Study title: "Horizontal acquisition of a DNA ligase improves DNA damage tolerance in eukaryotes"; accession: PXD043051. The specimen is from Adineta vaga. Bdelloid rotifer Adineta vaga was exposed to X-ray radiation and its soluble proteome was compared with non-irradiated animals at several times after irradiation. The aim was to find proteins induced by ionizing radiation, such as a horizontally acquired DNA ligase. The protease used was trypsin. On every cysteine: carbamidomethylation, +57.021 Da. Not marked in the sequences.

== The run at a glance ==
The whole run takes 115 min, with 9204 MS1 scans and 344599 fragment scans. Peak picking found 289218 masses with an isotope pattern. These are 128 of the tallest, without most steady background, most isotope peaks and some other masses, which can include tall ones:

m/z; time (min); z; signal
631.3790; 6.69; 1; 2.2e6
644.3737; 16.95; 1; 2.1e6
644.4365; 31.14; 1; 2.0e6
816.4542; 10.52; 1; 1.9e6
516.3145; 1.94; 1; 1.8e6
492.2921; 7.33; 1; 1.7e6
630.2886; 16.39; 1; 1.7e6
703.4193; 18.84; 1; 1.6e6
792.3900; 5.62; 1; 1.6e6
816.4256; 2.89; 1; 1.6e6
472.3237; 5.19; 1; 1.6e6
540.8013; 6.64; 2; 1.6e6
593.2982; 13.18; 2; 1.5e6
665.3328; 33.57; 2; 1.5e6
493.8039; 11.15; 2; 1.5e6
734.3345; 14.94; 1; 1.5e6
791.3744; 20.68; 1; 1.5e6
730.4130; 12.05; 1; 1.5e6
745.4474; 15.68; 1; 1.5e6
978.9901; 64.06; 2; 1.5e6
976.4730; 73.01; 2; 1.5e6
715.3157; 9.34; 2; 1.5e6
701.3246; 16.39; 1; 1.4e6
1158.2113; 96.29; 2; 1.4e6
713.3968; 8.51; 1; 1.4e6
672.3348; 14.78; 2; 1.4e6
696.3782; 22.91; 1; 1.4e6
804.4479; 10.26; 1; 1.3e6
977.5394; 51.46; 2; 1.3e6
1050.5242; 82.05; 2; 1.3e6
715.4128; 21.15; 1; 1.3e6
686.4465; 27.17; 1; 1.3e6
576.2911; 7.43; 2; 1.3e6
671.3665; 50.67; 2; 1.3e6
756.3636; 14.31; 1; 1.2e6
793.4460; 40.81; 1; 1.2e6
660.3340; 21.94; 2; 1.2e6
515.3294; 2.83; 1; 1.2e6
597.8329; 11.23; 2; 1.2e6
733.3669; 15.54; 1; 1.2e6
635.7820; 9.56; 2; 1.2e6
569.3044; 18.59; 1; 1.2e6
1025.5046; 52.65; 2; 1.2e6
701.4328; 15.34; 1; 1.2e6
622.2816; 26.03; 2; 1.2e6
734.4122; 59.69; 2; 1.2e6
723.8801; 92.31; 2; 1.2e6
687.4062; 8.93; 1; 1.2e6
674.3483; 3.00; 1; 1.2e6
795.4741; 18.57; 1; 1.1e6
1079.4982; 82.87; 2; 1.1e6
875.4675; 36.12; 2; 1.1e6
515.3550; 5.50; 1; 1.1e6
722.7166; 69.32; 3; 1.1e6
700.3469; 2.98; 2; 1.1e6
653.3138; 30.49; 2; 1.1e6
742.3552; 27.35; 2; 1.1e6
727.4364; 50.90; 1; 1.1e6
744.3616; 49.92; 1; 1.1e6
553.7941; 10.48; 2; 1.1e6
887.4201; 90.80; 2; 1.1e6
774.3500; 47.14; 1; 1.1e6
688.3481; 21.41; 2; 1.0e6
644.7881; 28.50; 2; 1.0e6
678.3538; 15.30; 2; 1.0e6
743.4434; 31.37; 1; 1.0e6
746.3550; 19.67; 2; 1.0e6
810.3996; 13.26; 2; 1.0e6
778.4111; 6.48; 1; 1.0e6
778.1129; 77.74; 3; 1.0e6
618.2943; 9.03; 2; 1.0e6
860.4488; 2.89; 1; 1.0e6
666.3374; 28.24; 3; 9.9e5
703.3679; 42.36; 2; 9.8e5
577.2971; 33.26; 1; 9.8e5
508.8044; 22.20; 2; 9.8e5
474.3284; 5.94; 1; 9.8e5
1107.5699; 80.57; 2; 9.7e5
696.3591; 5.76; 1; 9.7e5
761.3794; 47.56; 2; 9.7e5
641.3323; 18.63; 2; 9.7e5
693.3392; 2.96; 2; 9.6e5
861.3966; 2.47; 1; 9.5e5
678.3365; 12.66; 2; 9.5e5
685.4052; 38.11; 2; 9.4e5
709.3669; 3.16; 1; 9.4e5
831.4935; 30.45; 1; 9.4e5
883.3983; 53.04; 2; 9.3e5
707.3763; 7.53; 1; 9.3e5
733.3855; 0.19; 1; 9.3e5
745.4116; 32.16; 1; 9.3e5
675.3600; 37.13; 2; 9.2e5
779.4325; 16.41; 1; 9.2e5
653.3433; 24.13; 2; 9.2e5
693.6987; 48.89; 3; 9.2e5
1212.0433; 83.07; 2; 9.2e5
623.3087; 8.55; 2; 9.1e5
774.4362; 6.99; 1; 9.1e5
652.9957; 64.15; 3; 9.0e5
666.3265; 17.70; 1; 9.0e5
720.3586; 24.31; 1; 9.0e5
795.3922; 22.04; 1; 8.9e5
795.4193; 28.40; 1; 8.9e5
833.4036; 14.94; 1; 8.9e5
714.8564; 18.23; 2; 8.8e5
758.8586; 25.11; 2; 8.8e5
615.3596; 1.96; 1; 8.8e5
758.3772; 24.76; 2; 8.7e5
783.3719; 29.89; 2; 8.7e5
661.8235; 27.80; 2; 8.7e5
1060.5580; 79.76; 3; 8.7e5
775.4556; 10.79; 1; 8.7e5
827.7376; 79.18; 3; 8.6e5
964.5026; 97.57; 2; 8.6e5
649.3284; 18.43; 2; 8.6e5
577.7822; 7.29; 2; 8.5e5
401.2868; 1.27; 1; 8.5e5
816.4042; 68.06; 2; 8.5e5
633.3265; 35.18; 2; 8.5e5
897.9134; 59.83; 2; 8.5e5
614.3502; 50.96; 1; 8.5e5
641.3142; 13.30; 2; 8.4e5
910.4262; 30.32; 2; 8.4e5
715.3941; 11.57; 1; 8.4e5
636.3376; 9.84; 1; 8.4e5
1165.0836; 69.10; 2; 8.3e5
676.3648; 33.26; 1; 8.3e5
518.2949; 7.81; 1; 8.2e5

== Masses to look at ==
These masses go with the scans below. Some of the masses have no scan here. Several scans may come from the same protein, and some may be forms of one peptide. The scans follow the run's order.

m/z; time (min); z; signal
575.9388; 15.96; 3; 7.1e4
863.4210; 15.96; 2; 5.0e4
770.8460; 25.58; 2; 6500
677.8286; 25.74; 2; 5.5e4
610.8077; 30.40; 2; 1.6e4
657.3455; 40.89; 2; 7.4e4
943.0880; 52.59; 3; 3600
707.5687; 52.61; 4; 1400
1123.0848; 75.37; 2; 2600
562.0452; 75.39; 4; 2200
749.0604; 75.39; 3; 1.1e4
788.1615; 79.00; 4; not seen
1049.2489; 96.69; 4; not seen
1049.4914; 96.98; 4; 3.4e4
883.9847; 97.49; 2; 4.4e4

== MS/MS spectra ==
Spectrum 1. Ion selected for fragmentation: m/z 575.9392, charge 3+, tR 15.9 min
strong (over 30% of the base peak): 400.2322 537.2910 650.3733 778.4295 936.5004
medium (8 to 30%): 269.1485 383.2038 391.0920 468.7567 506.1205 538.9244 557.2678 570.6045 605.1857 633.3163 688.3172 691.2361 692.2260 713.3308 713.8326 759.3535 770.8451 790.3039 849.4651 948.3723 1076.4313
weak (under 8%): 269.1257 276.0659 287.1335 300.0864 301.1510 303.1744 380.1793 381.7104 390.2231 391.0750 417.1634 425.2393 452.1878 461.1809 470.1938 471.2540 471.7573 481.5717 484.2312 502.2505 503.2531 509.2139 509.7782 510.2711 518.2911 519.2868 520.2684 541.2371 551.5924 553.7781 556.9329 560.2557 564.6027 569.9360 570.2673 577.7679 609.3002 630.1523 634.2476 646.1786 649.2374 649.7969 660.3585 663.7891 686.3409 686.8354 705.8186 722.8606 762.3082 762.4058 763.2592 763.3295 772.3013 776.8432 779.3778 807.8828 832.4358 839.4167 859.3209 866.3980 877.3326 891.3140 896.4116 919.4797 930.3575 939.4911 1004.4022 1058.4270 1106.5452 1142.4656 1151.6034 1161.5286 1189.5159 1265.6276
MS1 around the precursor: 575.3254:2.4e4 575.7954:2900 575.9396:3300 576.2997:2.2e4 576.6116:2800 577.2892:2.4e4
Peptide: GKDCDDASAK[+27.9949]IHPGAR
Certainty: possible
Next best: GKDCDDAS[+27.9949]AKIHPGAR [unlikely]
The peaks do not settle the modification site.
Source protein: Saposin B-type domain-containing protein (XAT740_LOCUS39255, A0A815SNV8, Adineta ricciae)
Peak labels under the best match: 303.1744: y3; 400.2322: y4; 537.2910: y5; 269.1485: y5(2+); 650.3733: y6; 518.2911: y10(2+); 1265.6276: y12; 633.3163: y12(2+); 713.3308: y13(2+); 770.8451: y14(2+); 556.9329: y15(3+); 301.1510: b3; 461.1809: b4; 691.2361: b6; 1076.4313: b10; 1189.5159: b11; 663.7891: b12(2+); 383.2038: y4-17; 520.2684: y5-17; 509.7782: y10-17(2+); 1058.4270: b10-18; 1161.5286: a11; 569.9360: parent-18(3+); 570.2673: parent-17(3+); 276.0659: int. DC; 391.0920: int. DCD; 506.1205: int. DCDD; 570.6045: parent-17(3+) iso1; 713.8326: y13(2+) iso1

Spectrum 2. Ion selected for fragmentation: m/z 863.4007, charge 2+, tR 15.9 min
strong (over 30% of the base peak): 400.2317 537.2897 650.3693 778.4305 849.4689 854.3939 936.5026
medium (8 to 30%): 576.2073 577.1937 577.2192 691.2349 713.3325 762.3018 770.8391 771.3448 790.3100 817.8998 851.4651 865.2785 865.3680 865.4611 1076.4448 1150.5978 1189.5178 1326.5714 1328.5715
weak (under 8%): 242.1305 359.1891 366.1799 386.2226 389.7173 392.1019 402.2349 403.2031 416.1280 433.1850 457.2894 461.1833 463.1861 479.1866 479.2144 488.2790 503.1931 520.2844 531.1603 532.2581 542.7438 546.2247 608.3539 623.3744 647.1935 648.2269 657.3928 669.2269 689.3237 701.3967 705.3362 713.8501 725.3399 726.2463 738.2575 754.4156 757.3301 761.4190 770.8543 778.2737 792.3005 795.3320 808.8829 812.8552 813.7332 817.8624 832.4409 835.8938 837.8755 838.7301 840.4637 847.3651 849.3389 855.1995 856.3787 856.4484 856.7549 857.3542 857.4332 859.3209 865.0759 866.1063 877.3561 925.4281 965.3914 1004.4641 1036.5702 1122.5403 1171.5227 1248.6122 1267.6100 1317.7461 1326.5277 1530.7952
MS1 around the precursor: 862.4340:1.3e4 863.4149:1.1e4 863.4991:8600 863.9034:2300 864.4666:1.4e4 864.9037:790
Peptide: GKDCDDAS[+27.9949]AKIHPGAR
Certainty: likely
Next best: GKDCDDASAK[+27.9949]IHPGAR [unlikely]
The peaks do not settle the modification site.
Source protein: Saposin B-type domain-containing protein (XAT740_LOCUS39255, A0A815SNV8, Adineta ricciae)
Peak labels under the best match: 400.2317: y4; 537.2897: y5; 650.3693: y6; 1150.5978: y11; 713.3325: y13(2+); 770.8391: y14(2+); 461.1833: b4; 576.2073: b5; 691.2349: b6; 1076.4448: b10; 1189.5178: b11; 1326.5714: b12; 1248.6122: y12-17; 1171.5227: b11-18; 433.1850: a4; 854.3939: parent-18(2+); 771.3448: y14(2+) iso1

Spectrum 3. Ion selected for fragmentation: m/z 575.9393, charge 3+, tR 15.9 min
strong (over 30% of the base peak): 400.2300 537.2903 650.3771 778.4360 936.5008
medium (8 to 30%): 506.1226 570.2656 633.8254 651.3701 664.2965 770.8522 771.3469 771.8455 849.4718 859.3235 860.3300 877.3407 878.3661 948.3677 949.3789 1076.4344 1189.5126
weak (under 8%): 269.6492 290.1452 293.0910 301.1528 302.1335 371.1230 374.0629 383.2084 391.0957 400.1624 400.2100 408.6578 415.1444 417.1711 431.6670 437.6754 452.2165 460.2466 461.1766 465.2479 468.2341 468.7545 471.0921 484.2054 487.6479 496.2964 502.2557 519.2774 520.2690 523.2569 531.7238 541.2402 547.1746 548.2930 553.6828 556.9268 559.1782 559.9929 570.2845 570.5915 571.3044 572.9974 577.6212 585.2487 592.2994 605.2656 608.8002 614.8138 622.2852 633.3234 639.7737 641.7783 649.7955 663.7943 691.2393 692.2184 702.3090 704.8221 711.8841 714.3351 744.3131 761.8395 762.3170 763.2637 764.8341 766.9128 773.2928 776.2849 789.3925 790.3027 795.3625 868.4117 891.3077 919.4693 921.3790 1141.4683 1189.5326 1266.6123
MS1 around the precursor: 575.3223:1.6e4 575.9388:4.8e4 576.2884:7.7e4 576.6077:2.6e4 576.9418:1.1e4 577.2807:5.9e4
Peptide: GKDCDDASAK[+27.9949]IHPGAR
Certainty: unlikely
Next best: GKDCDDAS[+27.9949]AKIHPGAR [unlikely]
The peaks do not settle the modification site.
Source protein: Saposin B-type domain-containing protein (XAT740_LOCUS39255, A0A815SNV8, Adineta ricciae), if the peptide is right
Peak labels under the best match: 400.2300: y4; 537.2903: y5; 650.3771: y6; 633.3234: y12(2+); 770.8522: y14(2+); 301.1528: b3; 461.1766: b4; 691.2393: b6; 1076.4344: b10; 1189.5126: b11; 663.7943: b12(2+); 383.2084: y4-17; 520.2690: y5-17; 704.8221: y13-17(2+); 761.8395: y14-18(2+); 559.1782: b5-17; 570.2656: parent-17(3+); 391.0957: int. DCD; 506.1226: int. DCDD; 664.2965: b12(2+) iso1; 771.3469: y14(2+) iso1; 771.8455: y14(2+) iso2

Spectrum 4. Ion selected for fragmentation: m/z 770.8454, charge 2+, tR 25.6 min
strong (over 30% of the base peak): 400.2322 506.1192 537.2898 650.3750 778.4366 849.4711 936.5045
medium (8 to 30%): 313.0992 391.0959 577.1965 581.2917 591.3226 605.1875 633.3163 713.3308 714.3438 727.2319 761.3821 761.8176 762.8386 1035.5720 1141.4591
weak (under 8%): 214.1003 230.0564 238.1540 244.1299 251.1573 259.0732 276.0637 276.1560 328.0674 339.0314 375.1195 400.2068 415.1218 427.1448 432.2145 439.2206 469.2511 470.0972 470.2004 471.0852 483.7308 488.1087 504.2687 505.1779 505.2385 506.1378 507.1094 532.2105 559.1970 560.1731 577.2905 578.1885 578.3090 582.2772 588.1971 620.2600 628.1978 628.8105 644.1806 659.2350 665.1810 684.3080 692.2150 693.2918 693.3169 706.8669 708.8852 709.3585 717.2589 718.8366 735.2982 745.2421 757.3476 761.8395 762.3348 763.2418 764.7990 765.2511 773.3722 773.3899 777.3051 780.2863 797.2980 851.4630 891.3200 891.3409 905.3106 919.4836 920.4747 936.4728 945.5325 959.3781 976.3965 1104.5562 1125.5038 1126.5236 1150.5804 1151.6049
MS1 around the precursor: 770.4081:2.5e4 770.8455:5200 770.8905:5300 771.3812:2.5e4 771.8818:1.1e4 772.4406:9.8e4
Peptide: DCDDAS[+27.9949]AKIHPGAR
Certainty: likely
Next best: DCDDASAK[+27.9949]IHPGAR [unlikely]
The peaks do not settle the modification site.
Source protein: Saposin B-type domain-containing protein (XAT740_LOCUS39255, A0A815SNV8, Adineta ricciae)
Peak labels under the best match: 400.2322: y4; 537.2898: y5; 650.3750: y6; 1035.5720: y10; 633.3163: y12(2+); 713.3308: y13(2+); 276.0637: b2; 391.0959: b3; 506.1192: b4; 891.3200: b8; 1141.4591: b10; 488.1087: b4-18; 761.8395: parent-18(2+); 762.3348: parent-17(2+)

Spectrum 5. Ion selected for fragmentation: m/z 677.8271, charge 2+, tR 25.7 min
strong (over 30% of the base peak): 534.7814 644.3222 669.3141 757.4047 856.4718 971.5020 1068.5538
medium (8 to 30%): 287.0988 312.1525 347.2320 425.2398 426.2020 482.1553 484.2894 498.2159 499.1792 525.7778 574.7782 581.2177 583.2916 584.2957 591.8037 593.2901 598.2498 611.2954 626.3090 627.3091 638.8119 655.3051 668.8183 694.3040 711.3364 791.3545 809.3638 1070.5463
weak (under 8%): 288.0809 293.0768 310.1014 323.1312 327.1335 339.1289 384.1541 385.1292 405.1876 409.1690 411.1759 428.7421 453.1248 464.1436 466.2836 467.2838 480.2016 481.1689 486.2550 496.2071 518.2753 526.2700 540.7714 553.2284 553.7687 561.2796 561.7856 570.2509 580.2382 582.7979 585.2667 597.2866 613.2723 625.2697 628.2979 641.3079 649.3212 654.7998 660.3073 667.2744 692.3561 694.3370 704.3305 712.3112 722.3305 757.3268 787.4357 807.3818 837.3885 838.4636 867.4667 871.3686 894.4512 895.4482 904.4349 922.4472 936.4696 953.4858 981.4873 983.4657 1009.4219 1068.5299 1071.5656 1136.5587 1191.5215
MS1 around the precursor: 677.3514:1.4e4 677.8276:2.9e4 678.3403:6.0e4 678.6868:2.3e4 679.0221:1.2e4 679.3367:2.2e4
Peptide: GDNPDVICHSLK
Certainty: confident
Source protein: Saposin B-type domain-containing protein (XAT740_LOCUS39255, A0A815SNV8, Adineta ricciae)
Peak labels: 347.2320: y3; 484.2894: y4; 644.3222: y5; 757.4047: y6; 856.4718: y7; 428.7421: y7(2+); 971.5020: y8; 486.2550: y8(2+); 1068.5538: y9; 534.7814: y9(2+); 591.8037: y10(2+); 649.3212: y11(2+); 287.0988: b3; 384.1541: b4; 499.1792: b5; 598.2498: b6; 711.3364: b7; 871.3686: b8; 466.2836: y4-18; 626.3090: y5-18; 838.4636: y7-18; 953.4858: y8-18; 525.7778: y9-18(2+); 526.2700: y9-17(2+); 582.7979: y10-18(2+); 583.2916: y10-17(2+); 481.1689: b5-18; 482.1553: b5-17; 580.2382: b6-18; 581.2177: b6-17; 694.3040: b7-17; 496.2071: b9-17(2+); 1191.5215: b11-17; 570.2509: a6; 668.8183: parent-18(2+); 669.3141: parent-17(2+); 327.1335: int. DNP; 385.1292: int. CHS; 425.2398: int. PDVI; 426.2020: int. NPDV; 498.2159: int. ICHS; 722.3305: int. PDVICH

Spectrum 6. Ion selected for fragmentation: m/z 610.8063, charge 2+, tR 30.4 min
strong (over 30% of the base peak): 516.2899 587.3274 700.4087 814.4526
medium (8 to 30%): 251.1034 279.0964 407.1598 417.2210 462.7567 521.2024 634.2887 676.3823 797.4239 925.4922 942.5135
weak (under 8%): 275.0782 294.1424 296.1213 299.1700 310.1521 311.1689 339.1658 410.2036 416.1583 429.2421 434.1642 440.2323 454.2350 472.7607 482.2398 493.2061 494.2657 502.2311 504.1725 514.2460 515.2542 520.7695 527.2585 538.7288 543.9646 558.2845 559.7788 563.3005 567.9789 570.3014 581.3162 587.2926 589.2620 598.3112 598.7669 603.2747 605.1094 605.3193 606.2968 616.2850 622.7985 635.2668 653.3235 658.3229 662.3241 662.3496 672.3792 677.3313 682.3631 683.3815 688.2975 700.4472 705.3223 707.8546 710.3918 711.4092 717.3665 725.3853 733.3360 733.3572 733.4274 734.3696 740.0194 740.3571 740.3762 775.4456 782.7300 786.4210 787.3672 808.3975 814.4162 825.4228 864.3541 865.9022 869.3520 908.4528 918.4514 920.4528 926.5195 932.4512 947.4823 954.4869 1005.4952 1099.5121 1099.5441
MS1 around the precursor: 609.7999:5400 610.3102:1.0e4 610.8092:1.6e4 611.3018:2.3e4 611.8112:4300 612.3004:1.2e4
Peptide: DYQNIAVNGAR
Certainty: confident
Source protein: Saposin B-type domain-containing protein (XAT740_LOCUS39255, A0A815SNV8, Adineta ricciae)
Peak labels: 417.2210: y4; 516.2899: y5; 587.3274: y6; 700.4087: y7; 814.4526: y8; 942.5135: y9; 279.0964: b2; 407.1598: b3; 521.2024: b4; 634.2887: b5; 705.3223: b6; 570.3014: y6-17; 683.3815: y7-17; 797.4239: y8-17; 925.4922: y9-17; 504.1725: b4-17; 688.2975: b6-17; 787.3672: b7-17; 251.1034: a2; 493.2061: a4; 677.3313: a6; 299.1700: int. NIA

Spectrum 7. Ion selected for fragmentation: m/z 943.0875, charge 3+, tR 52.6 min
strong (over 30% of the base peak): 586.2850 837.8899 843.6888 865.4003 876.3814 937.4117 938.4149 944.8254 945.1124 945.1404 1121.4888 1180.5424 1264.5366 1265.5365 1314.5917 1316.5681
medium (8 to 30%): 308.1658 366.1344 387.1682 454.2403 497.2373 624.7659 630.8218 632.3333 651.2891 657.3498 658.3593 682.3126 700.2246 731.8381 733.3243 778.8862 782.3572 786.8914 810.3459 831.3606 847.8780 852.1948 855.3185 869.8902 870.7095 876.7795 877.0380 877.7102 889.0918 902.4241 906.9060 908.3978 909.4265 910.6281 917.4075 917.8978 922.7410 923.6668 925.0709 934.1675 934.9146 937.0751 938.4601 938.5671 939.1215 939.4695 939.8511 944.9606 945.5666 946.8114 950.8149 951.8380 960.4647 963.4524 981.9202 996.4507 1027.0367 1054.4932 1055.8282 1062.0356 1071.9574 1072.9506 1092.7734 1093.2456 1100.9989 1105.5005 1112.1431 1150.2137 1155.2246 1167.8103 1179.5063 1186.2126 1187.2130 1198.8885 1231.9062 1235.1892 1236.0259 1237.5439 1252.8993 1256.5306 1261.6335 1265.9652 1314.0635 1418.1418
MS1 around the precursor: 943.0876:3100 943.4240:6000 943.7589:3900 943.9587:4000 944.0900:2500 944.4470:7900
Peptide: SLVGNDVCNGHPDTLDHMTTVEEMR
Certainty: confident
Source protein: Saposin B-type domain-containing protein (XAT740_LOCUS39255, A0A815SNV8, Adineta ricciae)
Peak labels: 865.4003: y7; 996.4507: y8; 624.7659: y10(2+); 731.8381: y12(2+); 934.9146: y16(2+); 1071.9574: y18(2+); 1121.4888: y19(2+); 1236.0259: y21(2+); 1264.5366: y22(2+); 1314.0635: y23(2+); 876.3814: y23(3+); 586.2850: b6; 847.8780: b16(2+); 981.9202: b18(2+); 937.0751: parent-18(3+); 937.4117: parent-17(3+)

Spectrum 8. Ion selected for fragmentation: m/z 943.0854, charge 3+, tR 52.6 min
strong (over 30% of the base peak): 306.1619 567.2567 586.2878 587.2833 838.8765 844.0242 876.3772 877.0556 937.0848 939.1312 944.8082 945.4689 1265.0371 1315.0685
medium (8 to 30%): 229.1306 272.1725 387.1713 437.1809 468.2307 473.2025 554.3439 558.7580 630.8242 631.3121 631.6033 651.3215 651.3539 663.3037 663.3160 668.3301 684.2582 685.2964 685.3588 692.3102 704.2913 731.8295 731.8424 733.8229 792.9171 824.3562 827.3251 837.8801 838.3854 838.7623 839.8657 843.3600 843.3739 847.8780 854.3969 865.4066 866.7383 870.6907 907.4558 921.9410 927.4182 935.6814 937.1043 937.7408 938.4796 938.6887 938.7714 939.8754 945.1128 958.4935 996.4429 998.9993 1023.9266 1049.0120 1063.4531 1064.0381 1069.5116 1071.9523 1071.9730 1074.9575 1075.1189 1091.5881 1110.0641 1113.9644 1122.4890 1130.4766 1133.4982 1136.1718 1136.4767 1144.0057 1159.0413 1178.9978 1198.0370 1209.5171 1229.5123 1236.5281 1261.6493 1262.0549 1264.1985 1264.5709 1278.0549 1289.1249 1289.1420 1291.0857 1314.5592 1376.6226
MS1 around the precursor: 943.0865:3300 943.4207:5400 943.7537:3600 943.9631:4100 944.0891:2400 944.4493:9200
Same precursor as scan 7 and at about the same time. Shared peaks include scan 7's b6, b16(2+), y7, y8, y12(2+) and y18(2+).
Peptide: SLVGNDVCNGHPDTLDHMTTVEEMR
Certainty: probable
Source protein: Saposin B-type domain-containing protein (XAT740_LOCUS39255, A0A815SNV8, Adineta ricciae)
Peak labels: 306.1619: y2; 663.3160: y5; 865.4066: y7; 996.4429: y8; 1133.4982: y9; 567.2567: y9(2+); 731.8424: y12(2+); 837.8801: y14(2+); 1071.9523: y18(2+); 1178.9978: y20(2+); 843.3600: y22(3+); 586.2878: b6; 685.3588: b7; 733.8229: b14(2+); 847.8780: b16(2+); 1063.4531: y18-17(2+); 668.3301: b7-17; 1136.4767: b11-17; 838.8765: b16-18(2+); 1023.9266: b19-17(2+); 937.0848: parent-18(3+)

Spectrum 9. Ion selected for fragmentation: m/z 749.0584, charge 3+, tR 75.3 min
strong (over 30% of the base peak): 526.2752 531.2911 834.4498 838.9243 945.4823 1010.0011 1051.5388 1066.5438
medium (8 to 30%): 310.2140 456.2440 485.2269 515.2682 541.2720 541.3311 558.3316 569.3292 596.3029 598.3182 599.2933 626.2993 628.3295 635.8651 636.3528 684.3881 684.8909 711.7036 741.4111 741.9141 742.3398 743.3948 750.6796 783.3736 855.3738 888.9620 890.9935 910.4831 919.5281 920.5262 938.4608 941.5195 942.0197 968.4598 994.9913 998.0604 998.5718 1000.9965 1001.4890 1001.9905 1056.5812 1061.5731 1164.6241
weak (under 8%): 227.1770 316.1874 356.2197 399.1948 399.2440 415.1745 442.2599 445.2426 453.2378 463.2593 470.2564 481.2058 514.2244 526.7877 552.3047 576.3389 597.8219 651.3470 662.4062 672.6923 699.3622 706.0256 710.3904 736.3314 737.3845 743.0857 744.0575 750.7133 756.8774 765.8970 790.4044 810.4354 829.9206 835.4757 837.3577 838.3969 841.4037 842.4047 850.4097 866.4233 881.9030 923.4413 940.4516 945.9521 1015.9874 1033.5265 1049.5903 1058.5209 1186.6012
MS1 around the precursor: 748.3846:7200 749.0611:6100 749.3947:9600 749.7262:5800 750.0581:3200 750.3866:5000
Peptide: ILENVFNNHLPLVDLDHDK
Certainty: confident
Source protein: a variant or close relative of Saposin B-type domain-containing protein (XAT740_LOCUS39255, A0A815SNV8, Adineta ricciae)
Peak labels: 399.1948: y3; 514.2244: y4; 742.3398: y6; 841.4037: y7; 1051.5388: y9; 526.2752: y9(2+); 1164.6241: y10; 651.3470: y11(2+); 838.9243: y14(2+); 945.4823: y16(2+); 1010.0011: y17(2+); 1066.5438: y18(2+); 227.1770: b2; 356.2197: b3; 470.2564: b4; 569.3292: b5; 541.2720: b9(2+); 597.8219: b10(2+); 1033.5265: y9-18; 756.8774: y13-17(2+); 829.9206: y14-18(2+); 1000.9965: y17-18(2+); 1001.4890: y17-17(2+); 453.2378: b4-17; 552.3047: b5-17; 699.3622: b6-17; 541.3311: a5; 743.3948: parent-17(3+); 310.2140: int. PLV; 456.2440: int. LENV; 481.2058: int. DLDH; 842.4047: y7 iso1; 1001.9905: y17-17(2+) iso1

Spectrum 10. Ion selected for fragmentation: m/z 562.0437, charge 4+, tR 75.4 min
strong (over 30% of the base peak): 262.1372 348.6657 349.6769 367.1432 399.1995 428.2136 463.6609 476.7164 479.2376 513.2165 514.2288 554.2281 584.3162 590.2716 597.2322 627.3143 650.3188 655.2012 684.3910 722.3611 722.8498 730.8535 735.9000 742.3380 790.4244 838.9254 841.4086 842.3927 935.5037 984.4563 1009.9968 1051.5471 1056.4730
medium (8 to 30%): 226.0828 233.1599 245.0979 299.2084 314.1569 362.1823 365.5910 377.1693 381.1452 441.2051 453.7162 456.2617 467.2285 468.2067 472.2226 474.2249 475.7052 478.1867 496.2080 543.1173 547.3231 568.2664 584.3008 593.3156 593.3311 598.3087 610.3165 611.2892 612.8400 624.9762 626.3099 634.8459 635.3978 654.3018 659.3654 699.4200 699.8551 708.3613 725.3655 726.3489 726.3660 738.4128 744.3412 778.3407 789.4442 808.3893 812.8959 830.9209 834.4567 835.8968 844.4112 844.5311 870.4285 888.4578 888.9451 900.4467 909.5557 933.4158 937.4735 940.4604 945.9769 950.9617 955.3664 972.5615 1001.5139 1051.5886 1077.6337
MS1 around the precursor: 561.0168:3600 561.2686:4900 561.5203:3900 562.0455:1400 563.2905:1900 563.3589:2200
Same neutral mass as scan 9, at another charge and at about the same time. Recurring here: scan 9's y3, y4, y6, y7, y9, y14(2+) and y17(2+).
Peptide: ILENVFNNHLPLVDLDHDK
Certainty: confident
Source protein: a variant or close relative of Saposin B-type domain-containing protein (XAT740_LOCUS39255, A0A815SNV8, Adineta ricciae)
Peak labels: 262.1372: y2; 399.1995: y3; 514.2288: y4; 627.3143: y5; 314.1569: y5(2+); 742.3380: y6; 841.4086: y7; 1051.5471: y9; 708.3613: y12(2+); 838.9254: y14(2+); 888.4578: y15(2+); 1009.9968: y17(2+); 496.2080: y4-18; 937.4735: y8-17; 699.8551: y12-17(2+); 479.2376: int. NNHL

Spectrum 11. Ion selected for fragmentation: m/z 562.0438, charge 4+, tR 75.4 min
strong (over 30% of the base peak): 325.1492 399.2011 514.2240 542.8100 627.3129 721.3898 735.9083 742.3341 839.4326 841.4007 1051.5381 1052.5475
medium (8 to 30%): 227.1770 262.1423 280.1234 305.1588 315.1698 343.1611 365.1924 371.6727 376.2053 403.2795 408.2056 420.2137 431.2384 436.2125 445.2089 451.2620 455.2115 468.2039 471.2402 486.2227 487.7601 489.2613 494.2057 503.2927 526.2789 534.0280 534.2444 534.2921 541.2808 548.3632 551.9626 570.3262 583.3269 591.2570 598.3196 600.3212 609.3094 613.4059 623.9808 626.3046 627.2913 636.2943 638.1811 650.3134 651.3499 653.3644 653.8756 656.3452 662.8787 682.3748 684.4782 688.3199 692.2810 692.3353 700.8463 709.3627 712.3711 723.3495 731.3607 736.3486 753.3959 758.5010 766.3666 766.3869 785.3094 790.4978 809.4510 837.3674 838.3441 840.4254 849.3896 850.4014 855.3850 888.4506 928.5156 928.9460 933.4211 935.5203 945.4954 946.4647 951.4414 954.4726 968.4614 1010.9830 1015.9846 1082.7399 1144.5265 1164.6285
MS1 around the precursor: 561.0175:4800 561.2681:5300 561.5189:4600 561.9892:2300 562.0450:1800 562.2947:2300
Same precursor as scan 10 and at about the same time. Recurring here: scan 10's y2, y3, y4, y5, y6, y7, y9 and y15(2+).
Peptide: ILENVFNNHLPLVDLDHDK
Certainty: confident
Source protein: a variant or close relative of Saposin B-type domain-containing protein (XAT740_LOCUS39255, A0A815SNV8, Adineta ricciae)
Peak labels: 262.1423: y2; 399.2011: y3; 514.2240: y4; 627.3129: y5; 742.3341: y6; 371.6727: y6(2+); 841.4007: y7; 954.4726: y8; 1051.5381: y9; 526.2789: y9(2+); 1164.6285: y10; 651.3499: y11(2+); 888.4506: y15(2+); 945.4954: y16(2+); 227.1770: b2; 541.2808: b9(2+); 609.3094: y5-18; 305.1588: y5-18(2+); 325.1492: int. ENV-18; 343.1611: int. ENV; 365.1924: int. NHL

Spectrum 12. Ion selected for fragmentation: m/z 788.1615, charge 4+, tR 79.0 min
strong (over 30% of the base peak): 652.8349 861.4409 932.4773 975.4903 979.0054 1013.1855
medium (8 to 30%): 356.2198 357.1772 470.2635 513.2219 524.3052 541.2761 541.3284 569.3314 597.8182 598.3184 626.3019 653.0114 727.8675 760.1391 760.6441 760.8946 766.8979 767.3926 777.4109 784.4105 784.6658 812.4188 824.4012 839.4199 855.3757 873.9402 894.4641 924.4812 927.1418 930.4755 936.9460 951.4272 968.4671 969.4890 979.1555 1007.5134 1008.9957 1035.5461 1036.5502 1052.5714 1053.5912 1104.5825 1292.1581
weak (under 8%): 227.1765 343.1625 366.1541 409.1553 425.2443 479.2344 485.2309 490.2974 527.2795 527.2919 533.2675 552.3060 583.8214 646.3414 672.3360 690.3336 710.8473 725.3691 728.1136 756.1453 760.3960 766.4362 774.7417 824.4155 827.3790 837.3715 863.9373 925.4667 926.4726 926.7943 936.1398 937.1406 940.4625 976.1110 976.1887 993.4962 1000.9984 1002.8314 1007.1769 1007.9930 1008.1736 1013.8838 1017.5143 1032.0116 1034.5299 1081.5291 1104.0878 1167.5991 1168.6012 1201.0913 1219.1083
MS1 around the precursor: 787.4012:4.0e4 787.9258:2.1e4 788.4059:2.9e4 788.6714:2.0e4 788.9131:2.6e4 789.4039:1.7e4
Peptide: ILENVFNNHLPLVDLDHDKFGVETTLR at M+1
Certainty: possible
Next best: ILENVFNN[+0.9840]HLPLVDLDHDKFGVETTLR [unlikely]; ILENVFN[+0.9840]NHLPLVDLDHDKFGVETTLR [unlikely]
The extra dalton could be deamidation or an isotope peak.
Source protein: a variant or close relative of Saposin B-type domain-containing protein (XAT740_LOCUS39255, A0A815SNV8, Adineta ricciae), if the peptide is right
Peak labels under the best match: 490.2974: y4; 227.1765: b2; 356.2198: b3; 470.2635: b4; 569.3314: b5; 1081.5291: b9; 541.2761: b9(2+); 597.8182: b10(2+); 646.3414: b11(2+); 863.9373: y15-18(2+); 969.4890: y17-17(2+); 552.3060: b5-17; 812.4188: b7-18; 926.4726: b8-18; 598.3184: b10(2+) iso1

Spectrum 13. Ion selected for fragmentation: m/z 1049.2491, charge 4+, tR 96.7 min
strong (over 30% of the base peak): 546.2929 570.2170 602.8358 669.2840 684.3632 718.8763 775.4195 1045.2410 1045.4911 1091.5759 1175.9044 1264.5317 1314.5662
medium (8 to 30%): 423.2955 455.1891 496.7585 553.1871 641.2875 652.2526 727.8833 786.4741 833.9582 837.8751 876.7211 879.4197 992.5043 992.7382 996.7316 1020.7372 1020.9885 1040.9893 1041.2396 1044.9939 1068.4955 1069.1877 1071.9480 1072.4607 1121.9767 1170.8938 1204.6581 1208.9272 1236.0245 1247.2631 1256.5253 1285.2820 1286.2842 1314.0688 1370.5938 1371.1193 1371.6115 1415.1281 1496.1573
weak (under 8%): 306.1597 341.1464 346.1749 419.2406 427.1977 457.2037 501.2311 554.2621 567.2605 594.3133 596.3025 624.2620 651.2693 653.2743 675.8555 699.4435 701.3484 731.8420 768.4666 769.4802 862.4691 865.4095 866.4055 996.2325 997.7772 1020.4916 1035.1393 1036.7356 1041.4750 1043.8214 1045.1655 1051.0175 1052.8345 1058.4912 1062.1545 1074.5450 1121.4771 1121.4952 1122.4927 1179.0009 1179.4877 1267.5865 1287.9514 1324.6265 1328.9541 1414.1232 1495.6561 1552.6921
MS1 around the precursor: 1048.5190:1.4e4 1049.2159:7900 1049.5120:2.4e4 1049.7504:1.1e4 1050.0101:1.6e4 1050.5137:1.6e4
Against scan 7, this peptide measures about 1366.73 Da heavier. Recurring here: that scan's y7, y12(2+), y18(2+), y19(2+), y21(2+), y22(2+) and y23(2+).
Peptide: DPQNDVPLLVIYSLVGNDVCNGHPDTLDHMTTVEEMR
Certainty: probable
Next best: PDQNDVPLLVIYSLVGNDVCNGHPDTLDHMTTVEEMR [unlikely]
These differ by one swap of neighbours.
Source protein: Saposin B-type domain-containing protein (XAT740_LOCUS39255, A0A815SNV8, Adineta ricciae)
Peak labels under the best match: 306.1597: y2; 865.4095: y7; 567.2605: y9(2+); 731.8420: y12(2+); 837.8751: y14(2+); 1071.9480: y18(2+); 1121.4952: y19(2+); 1179.0009: y20(2+); 1236.0245: y21(2+); 1264.5317: y22(2+); 1314.0688: y23(2+); 1370.5938: y24(2+); 1414.1232: y25(2+); 1495.6561: y26(2+); 1035.1393: y27(3+); 1175.9044: y31(3+); 1208.9272: y32(3+); 1247.2631: y33(3+); 1285.2820: y34(3+); 996.2325: y35(4+); 1020.4916: y36(4+); 341.1464: b3; 455.1891: b4; 570.2170: b5; 669.2840: b6; 879.4197: b8; 992.5043: b9; 1091.5759: b10; 1204.6581: b11; 553.1871: b5-17; 651.2693: b6-18; 652.2526: b6-17; 1074.5450: b10-17; 641.2875: a6; 1044.9939: parent-17(4+); 423.2955: int. VPLL; 457.2037: int. QNDV; 699.4435: int. PLLVIY; 866.4055: y7 iso1; 1020.7372: y36(4+) iso1; 1020.9885: y36(4+) iso2; 1045.2410: parent-17(4+) iso1; 1045.4911: parent-17(4+) iso2; 1314.5662: y23(2+) iso1; 1496.1573: y26(2+) iso1

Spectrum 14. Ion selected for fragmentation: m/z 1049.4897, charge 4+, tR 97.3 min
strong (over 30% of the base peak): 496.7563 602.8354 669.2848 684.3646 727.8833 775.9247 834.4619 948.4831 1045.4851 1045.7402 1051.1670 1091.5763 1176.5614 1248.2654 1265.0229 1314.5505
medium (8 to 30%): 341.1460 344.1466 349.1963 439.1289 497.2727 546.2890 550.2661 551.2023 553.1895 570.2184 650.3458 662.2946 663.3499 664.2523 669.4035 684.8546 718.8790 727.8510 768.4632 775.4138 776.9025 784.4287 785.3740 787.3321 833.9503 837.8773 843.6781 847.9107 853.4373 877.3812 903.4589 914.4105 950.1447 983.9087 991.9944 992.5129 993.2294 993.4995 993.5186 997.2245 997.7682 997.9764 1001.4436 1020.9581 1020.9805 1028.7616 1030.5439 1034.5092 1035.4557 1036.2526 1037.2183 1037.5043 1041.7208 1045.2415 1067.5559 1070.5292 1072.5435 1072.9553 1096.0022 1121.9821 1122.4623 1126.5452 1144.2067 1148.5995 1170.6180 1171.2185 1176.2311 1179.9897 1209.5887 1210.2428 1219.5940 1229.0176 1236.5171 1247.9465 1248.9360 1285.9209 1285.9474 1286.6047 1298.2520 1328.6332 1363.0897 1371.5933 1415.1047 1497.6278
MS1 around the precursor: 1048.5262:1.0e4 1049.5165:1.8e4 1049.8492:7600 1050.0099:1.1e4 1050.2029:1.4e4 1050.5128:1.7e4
Relative to scan 13, this peptide measures about 0.96 Da heavier. Shared peaks include that scan's b3, b5, b6, b9, b10 and y14(2+). Moved by the same mass, divided by the ion's charge: scan 13's y19(2+) to 1121.9821, y21(2+) to 1236.5171, y22(2+) to 1265.0229, y23(2+) to 1314.5505, y27(3+) to 1035.4557.
Peptide: DPQNDVPLLVIYSLVGNDVCN[+0.9840]GHPDTLDHMTTVEEMR
Certainty: likely
Source protein: Saposin B-type domain-containing protein (XAT740_LOCUS39255, A0A815SNV8, Adineta ricciae), if the peptide is right
Peak labels: 837.8773: y14(2+); 1121.9821: y19(2+); 1236.5171: y21(2+); 1265.0229: y22(2+); 843.6781: y22(3+); 1314.5505: y23(2+); 914.4105: y24(3+); 997.7682: y26(3+); 1035.4557: y27(3+); 1176.2311: y31(3+); 341.1460: b3; 570.2184: b5; 669.2848: b6; 992.5129: b9; 1091.5763: b10; 983.9087: y17-17(2+); 553.1895: b5-17; 1045.2415: parent-17(4+); 1045.4851: parent-17(4+) iso1; 1045.7402: parent-17(4+) iso2

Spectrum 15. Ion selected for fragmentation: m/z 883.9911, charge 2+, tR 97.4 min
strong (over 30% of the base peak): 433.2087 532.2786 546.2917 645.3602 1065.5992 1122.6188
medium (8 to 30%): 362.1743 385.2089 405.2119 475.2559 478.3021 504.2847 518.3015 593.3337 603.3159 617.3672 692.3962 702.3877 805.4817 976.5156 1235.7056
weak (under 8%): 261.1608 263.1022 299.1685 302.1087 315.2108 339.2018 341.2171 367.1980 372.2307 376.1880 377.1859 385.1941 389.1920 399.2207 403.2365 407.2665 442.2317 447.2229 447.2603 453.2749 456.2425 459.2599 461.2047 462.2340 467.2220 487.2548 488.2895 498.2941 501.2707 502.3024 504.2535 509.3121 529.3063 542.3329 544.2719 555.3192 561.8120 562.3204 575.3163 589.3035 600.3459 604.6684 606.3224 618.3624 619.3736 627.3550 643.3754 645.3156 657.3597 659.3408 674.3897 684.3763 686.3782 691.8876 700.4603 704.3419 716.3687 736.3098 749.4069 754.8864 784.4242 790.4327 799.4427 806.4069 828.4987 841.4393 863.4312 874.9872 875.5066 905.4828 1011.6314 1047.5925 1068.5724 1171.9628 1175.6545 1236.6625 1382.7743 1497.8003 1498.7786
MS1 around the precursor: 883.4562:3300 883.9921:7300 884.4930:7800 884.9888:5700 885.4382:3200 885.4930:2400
Peptide: no confident match

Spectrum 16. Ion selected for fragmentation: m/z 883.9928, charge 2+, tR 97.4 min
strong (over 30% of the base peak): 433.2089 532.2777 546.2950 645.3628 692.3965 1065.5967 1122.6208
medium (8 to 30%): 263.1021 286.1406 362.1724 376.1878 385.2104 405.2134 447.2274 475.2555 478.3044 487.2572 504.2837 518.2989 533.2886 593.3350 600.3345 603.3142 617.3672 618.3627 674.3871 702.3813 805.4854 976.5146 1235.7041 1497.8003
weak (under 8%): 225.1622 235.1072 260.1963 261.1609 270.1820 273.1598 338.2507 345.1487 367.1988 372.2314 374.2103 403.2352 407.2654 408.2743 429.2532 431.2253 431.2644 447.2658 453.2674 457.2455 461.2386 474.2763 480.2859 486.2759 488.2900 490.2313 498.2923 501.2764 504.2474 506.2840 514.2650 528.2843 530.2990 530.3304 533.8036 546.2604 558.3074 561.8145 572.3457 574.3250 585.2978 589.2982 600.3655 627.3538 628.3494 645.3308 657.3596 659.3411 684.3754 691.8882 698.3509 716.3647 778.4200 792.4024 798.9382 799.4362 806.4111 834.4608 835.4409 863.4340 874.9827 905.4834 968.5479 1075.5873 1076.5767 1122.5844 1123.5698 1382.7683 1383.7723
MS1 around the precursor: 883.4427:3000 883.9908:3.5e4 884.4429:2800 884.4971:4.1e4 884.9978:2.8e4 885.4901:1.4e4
Peptide: none found

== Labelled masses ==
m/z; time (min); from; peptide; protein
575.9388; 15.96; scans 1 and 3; GKDCDDASAK[+27.9949]IHPGAR (site uncertain); Saposin B-type domain-containing protein (A0A815SNV8)
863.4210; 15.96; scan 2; GKDCDDAS[+27.9949]AKIHPGAR (site uncertain); Saposin B-type domain-containing protein (A0A815SNV8)
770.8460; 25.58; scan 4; DCDDAS[+27.9949]AKIHPGAR (site uncertain); Saposin B-type domain-containing protein (A0A815SNV8)
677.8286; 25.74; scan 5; GDNPDVICHSLK; Saposin B-type domain-containing protein (A0A815SNV8)
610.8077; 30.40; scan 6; DYQNIAVNGAR; Saposin B-type domain-containing protein (A0A815SNV8)
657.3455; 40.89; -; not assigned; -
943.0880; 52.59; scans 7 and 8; SLVGNDVCNGHPDTLDHMTTVEEMR; Saposin B-type domain-containing protein (A0A815SNV8)
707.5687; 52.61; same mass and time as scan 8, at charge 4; SLVGNDVCNGHPDTLDHMTTVEEMR; Saposin B-type domain-containing protein (A0A815SNV8)
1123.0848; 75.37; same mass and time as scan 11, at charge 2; ILENVFNNHLPLVDLDHDK; a variant or close relative of Saposin B-type domain-containing protein (A0A815SNV8)
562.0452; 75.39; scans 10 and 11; ILENVFNNHLPLVDLDHDK; a variant or close relative of Saposin B-type domain-containing protein (A0A815SNV8)
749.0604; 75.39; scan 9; ILENVFNNHLPLVDLDHDK; a variant or close relative of Saposin B-type domain-containing protein (A0A815SNV8)
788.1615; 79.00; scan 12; ILENVFNNHLPLVDLDHDKFGVETTLR at M+1 (uncertain); a variant or close relative of Saposin B-type domain-containing protein (A0A815SNV8), if the peptide is right
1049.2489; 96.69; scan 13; DPQNDVPLLVIYSLVGNDVCNGHPDTLDHMTTVEEMR; Saposin B-type domain-containing protein (A0A815SNV8)
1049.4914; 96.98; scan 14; DPQNDVPLLVIYSLVGNDVCN[+0.9840]GHPDTLDHMTTVEEMR (uncertain); Saposin B-type domain-containing protein (A0A815SNV8), if the peptide is right
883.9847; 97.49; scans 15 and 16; not assigned; -

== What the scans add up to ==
- Scans 1, 2, 4, 5, 6, 7, 8, 9, 10, 11 and 13: 7 peptides of Saposin B-type domain-containing protein (XAT740_LOCUS39255, A0A815SNV8, Adineta ricciae) or of its close relatives. Scans 3, 12 and 14 may belong here too.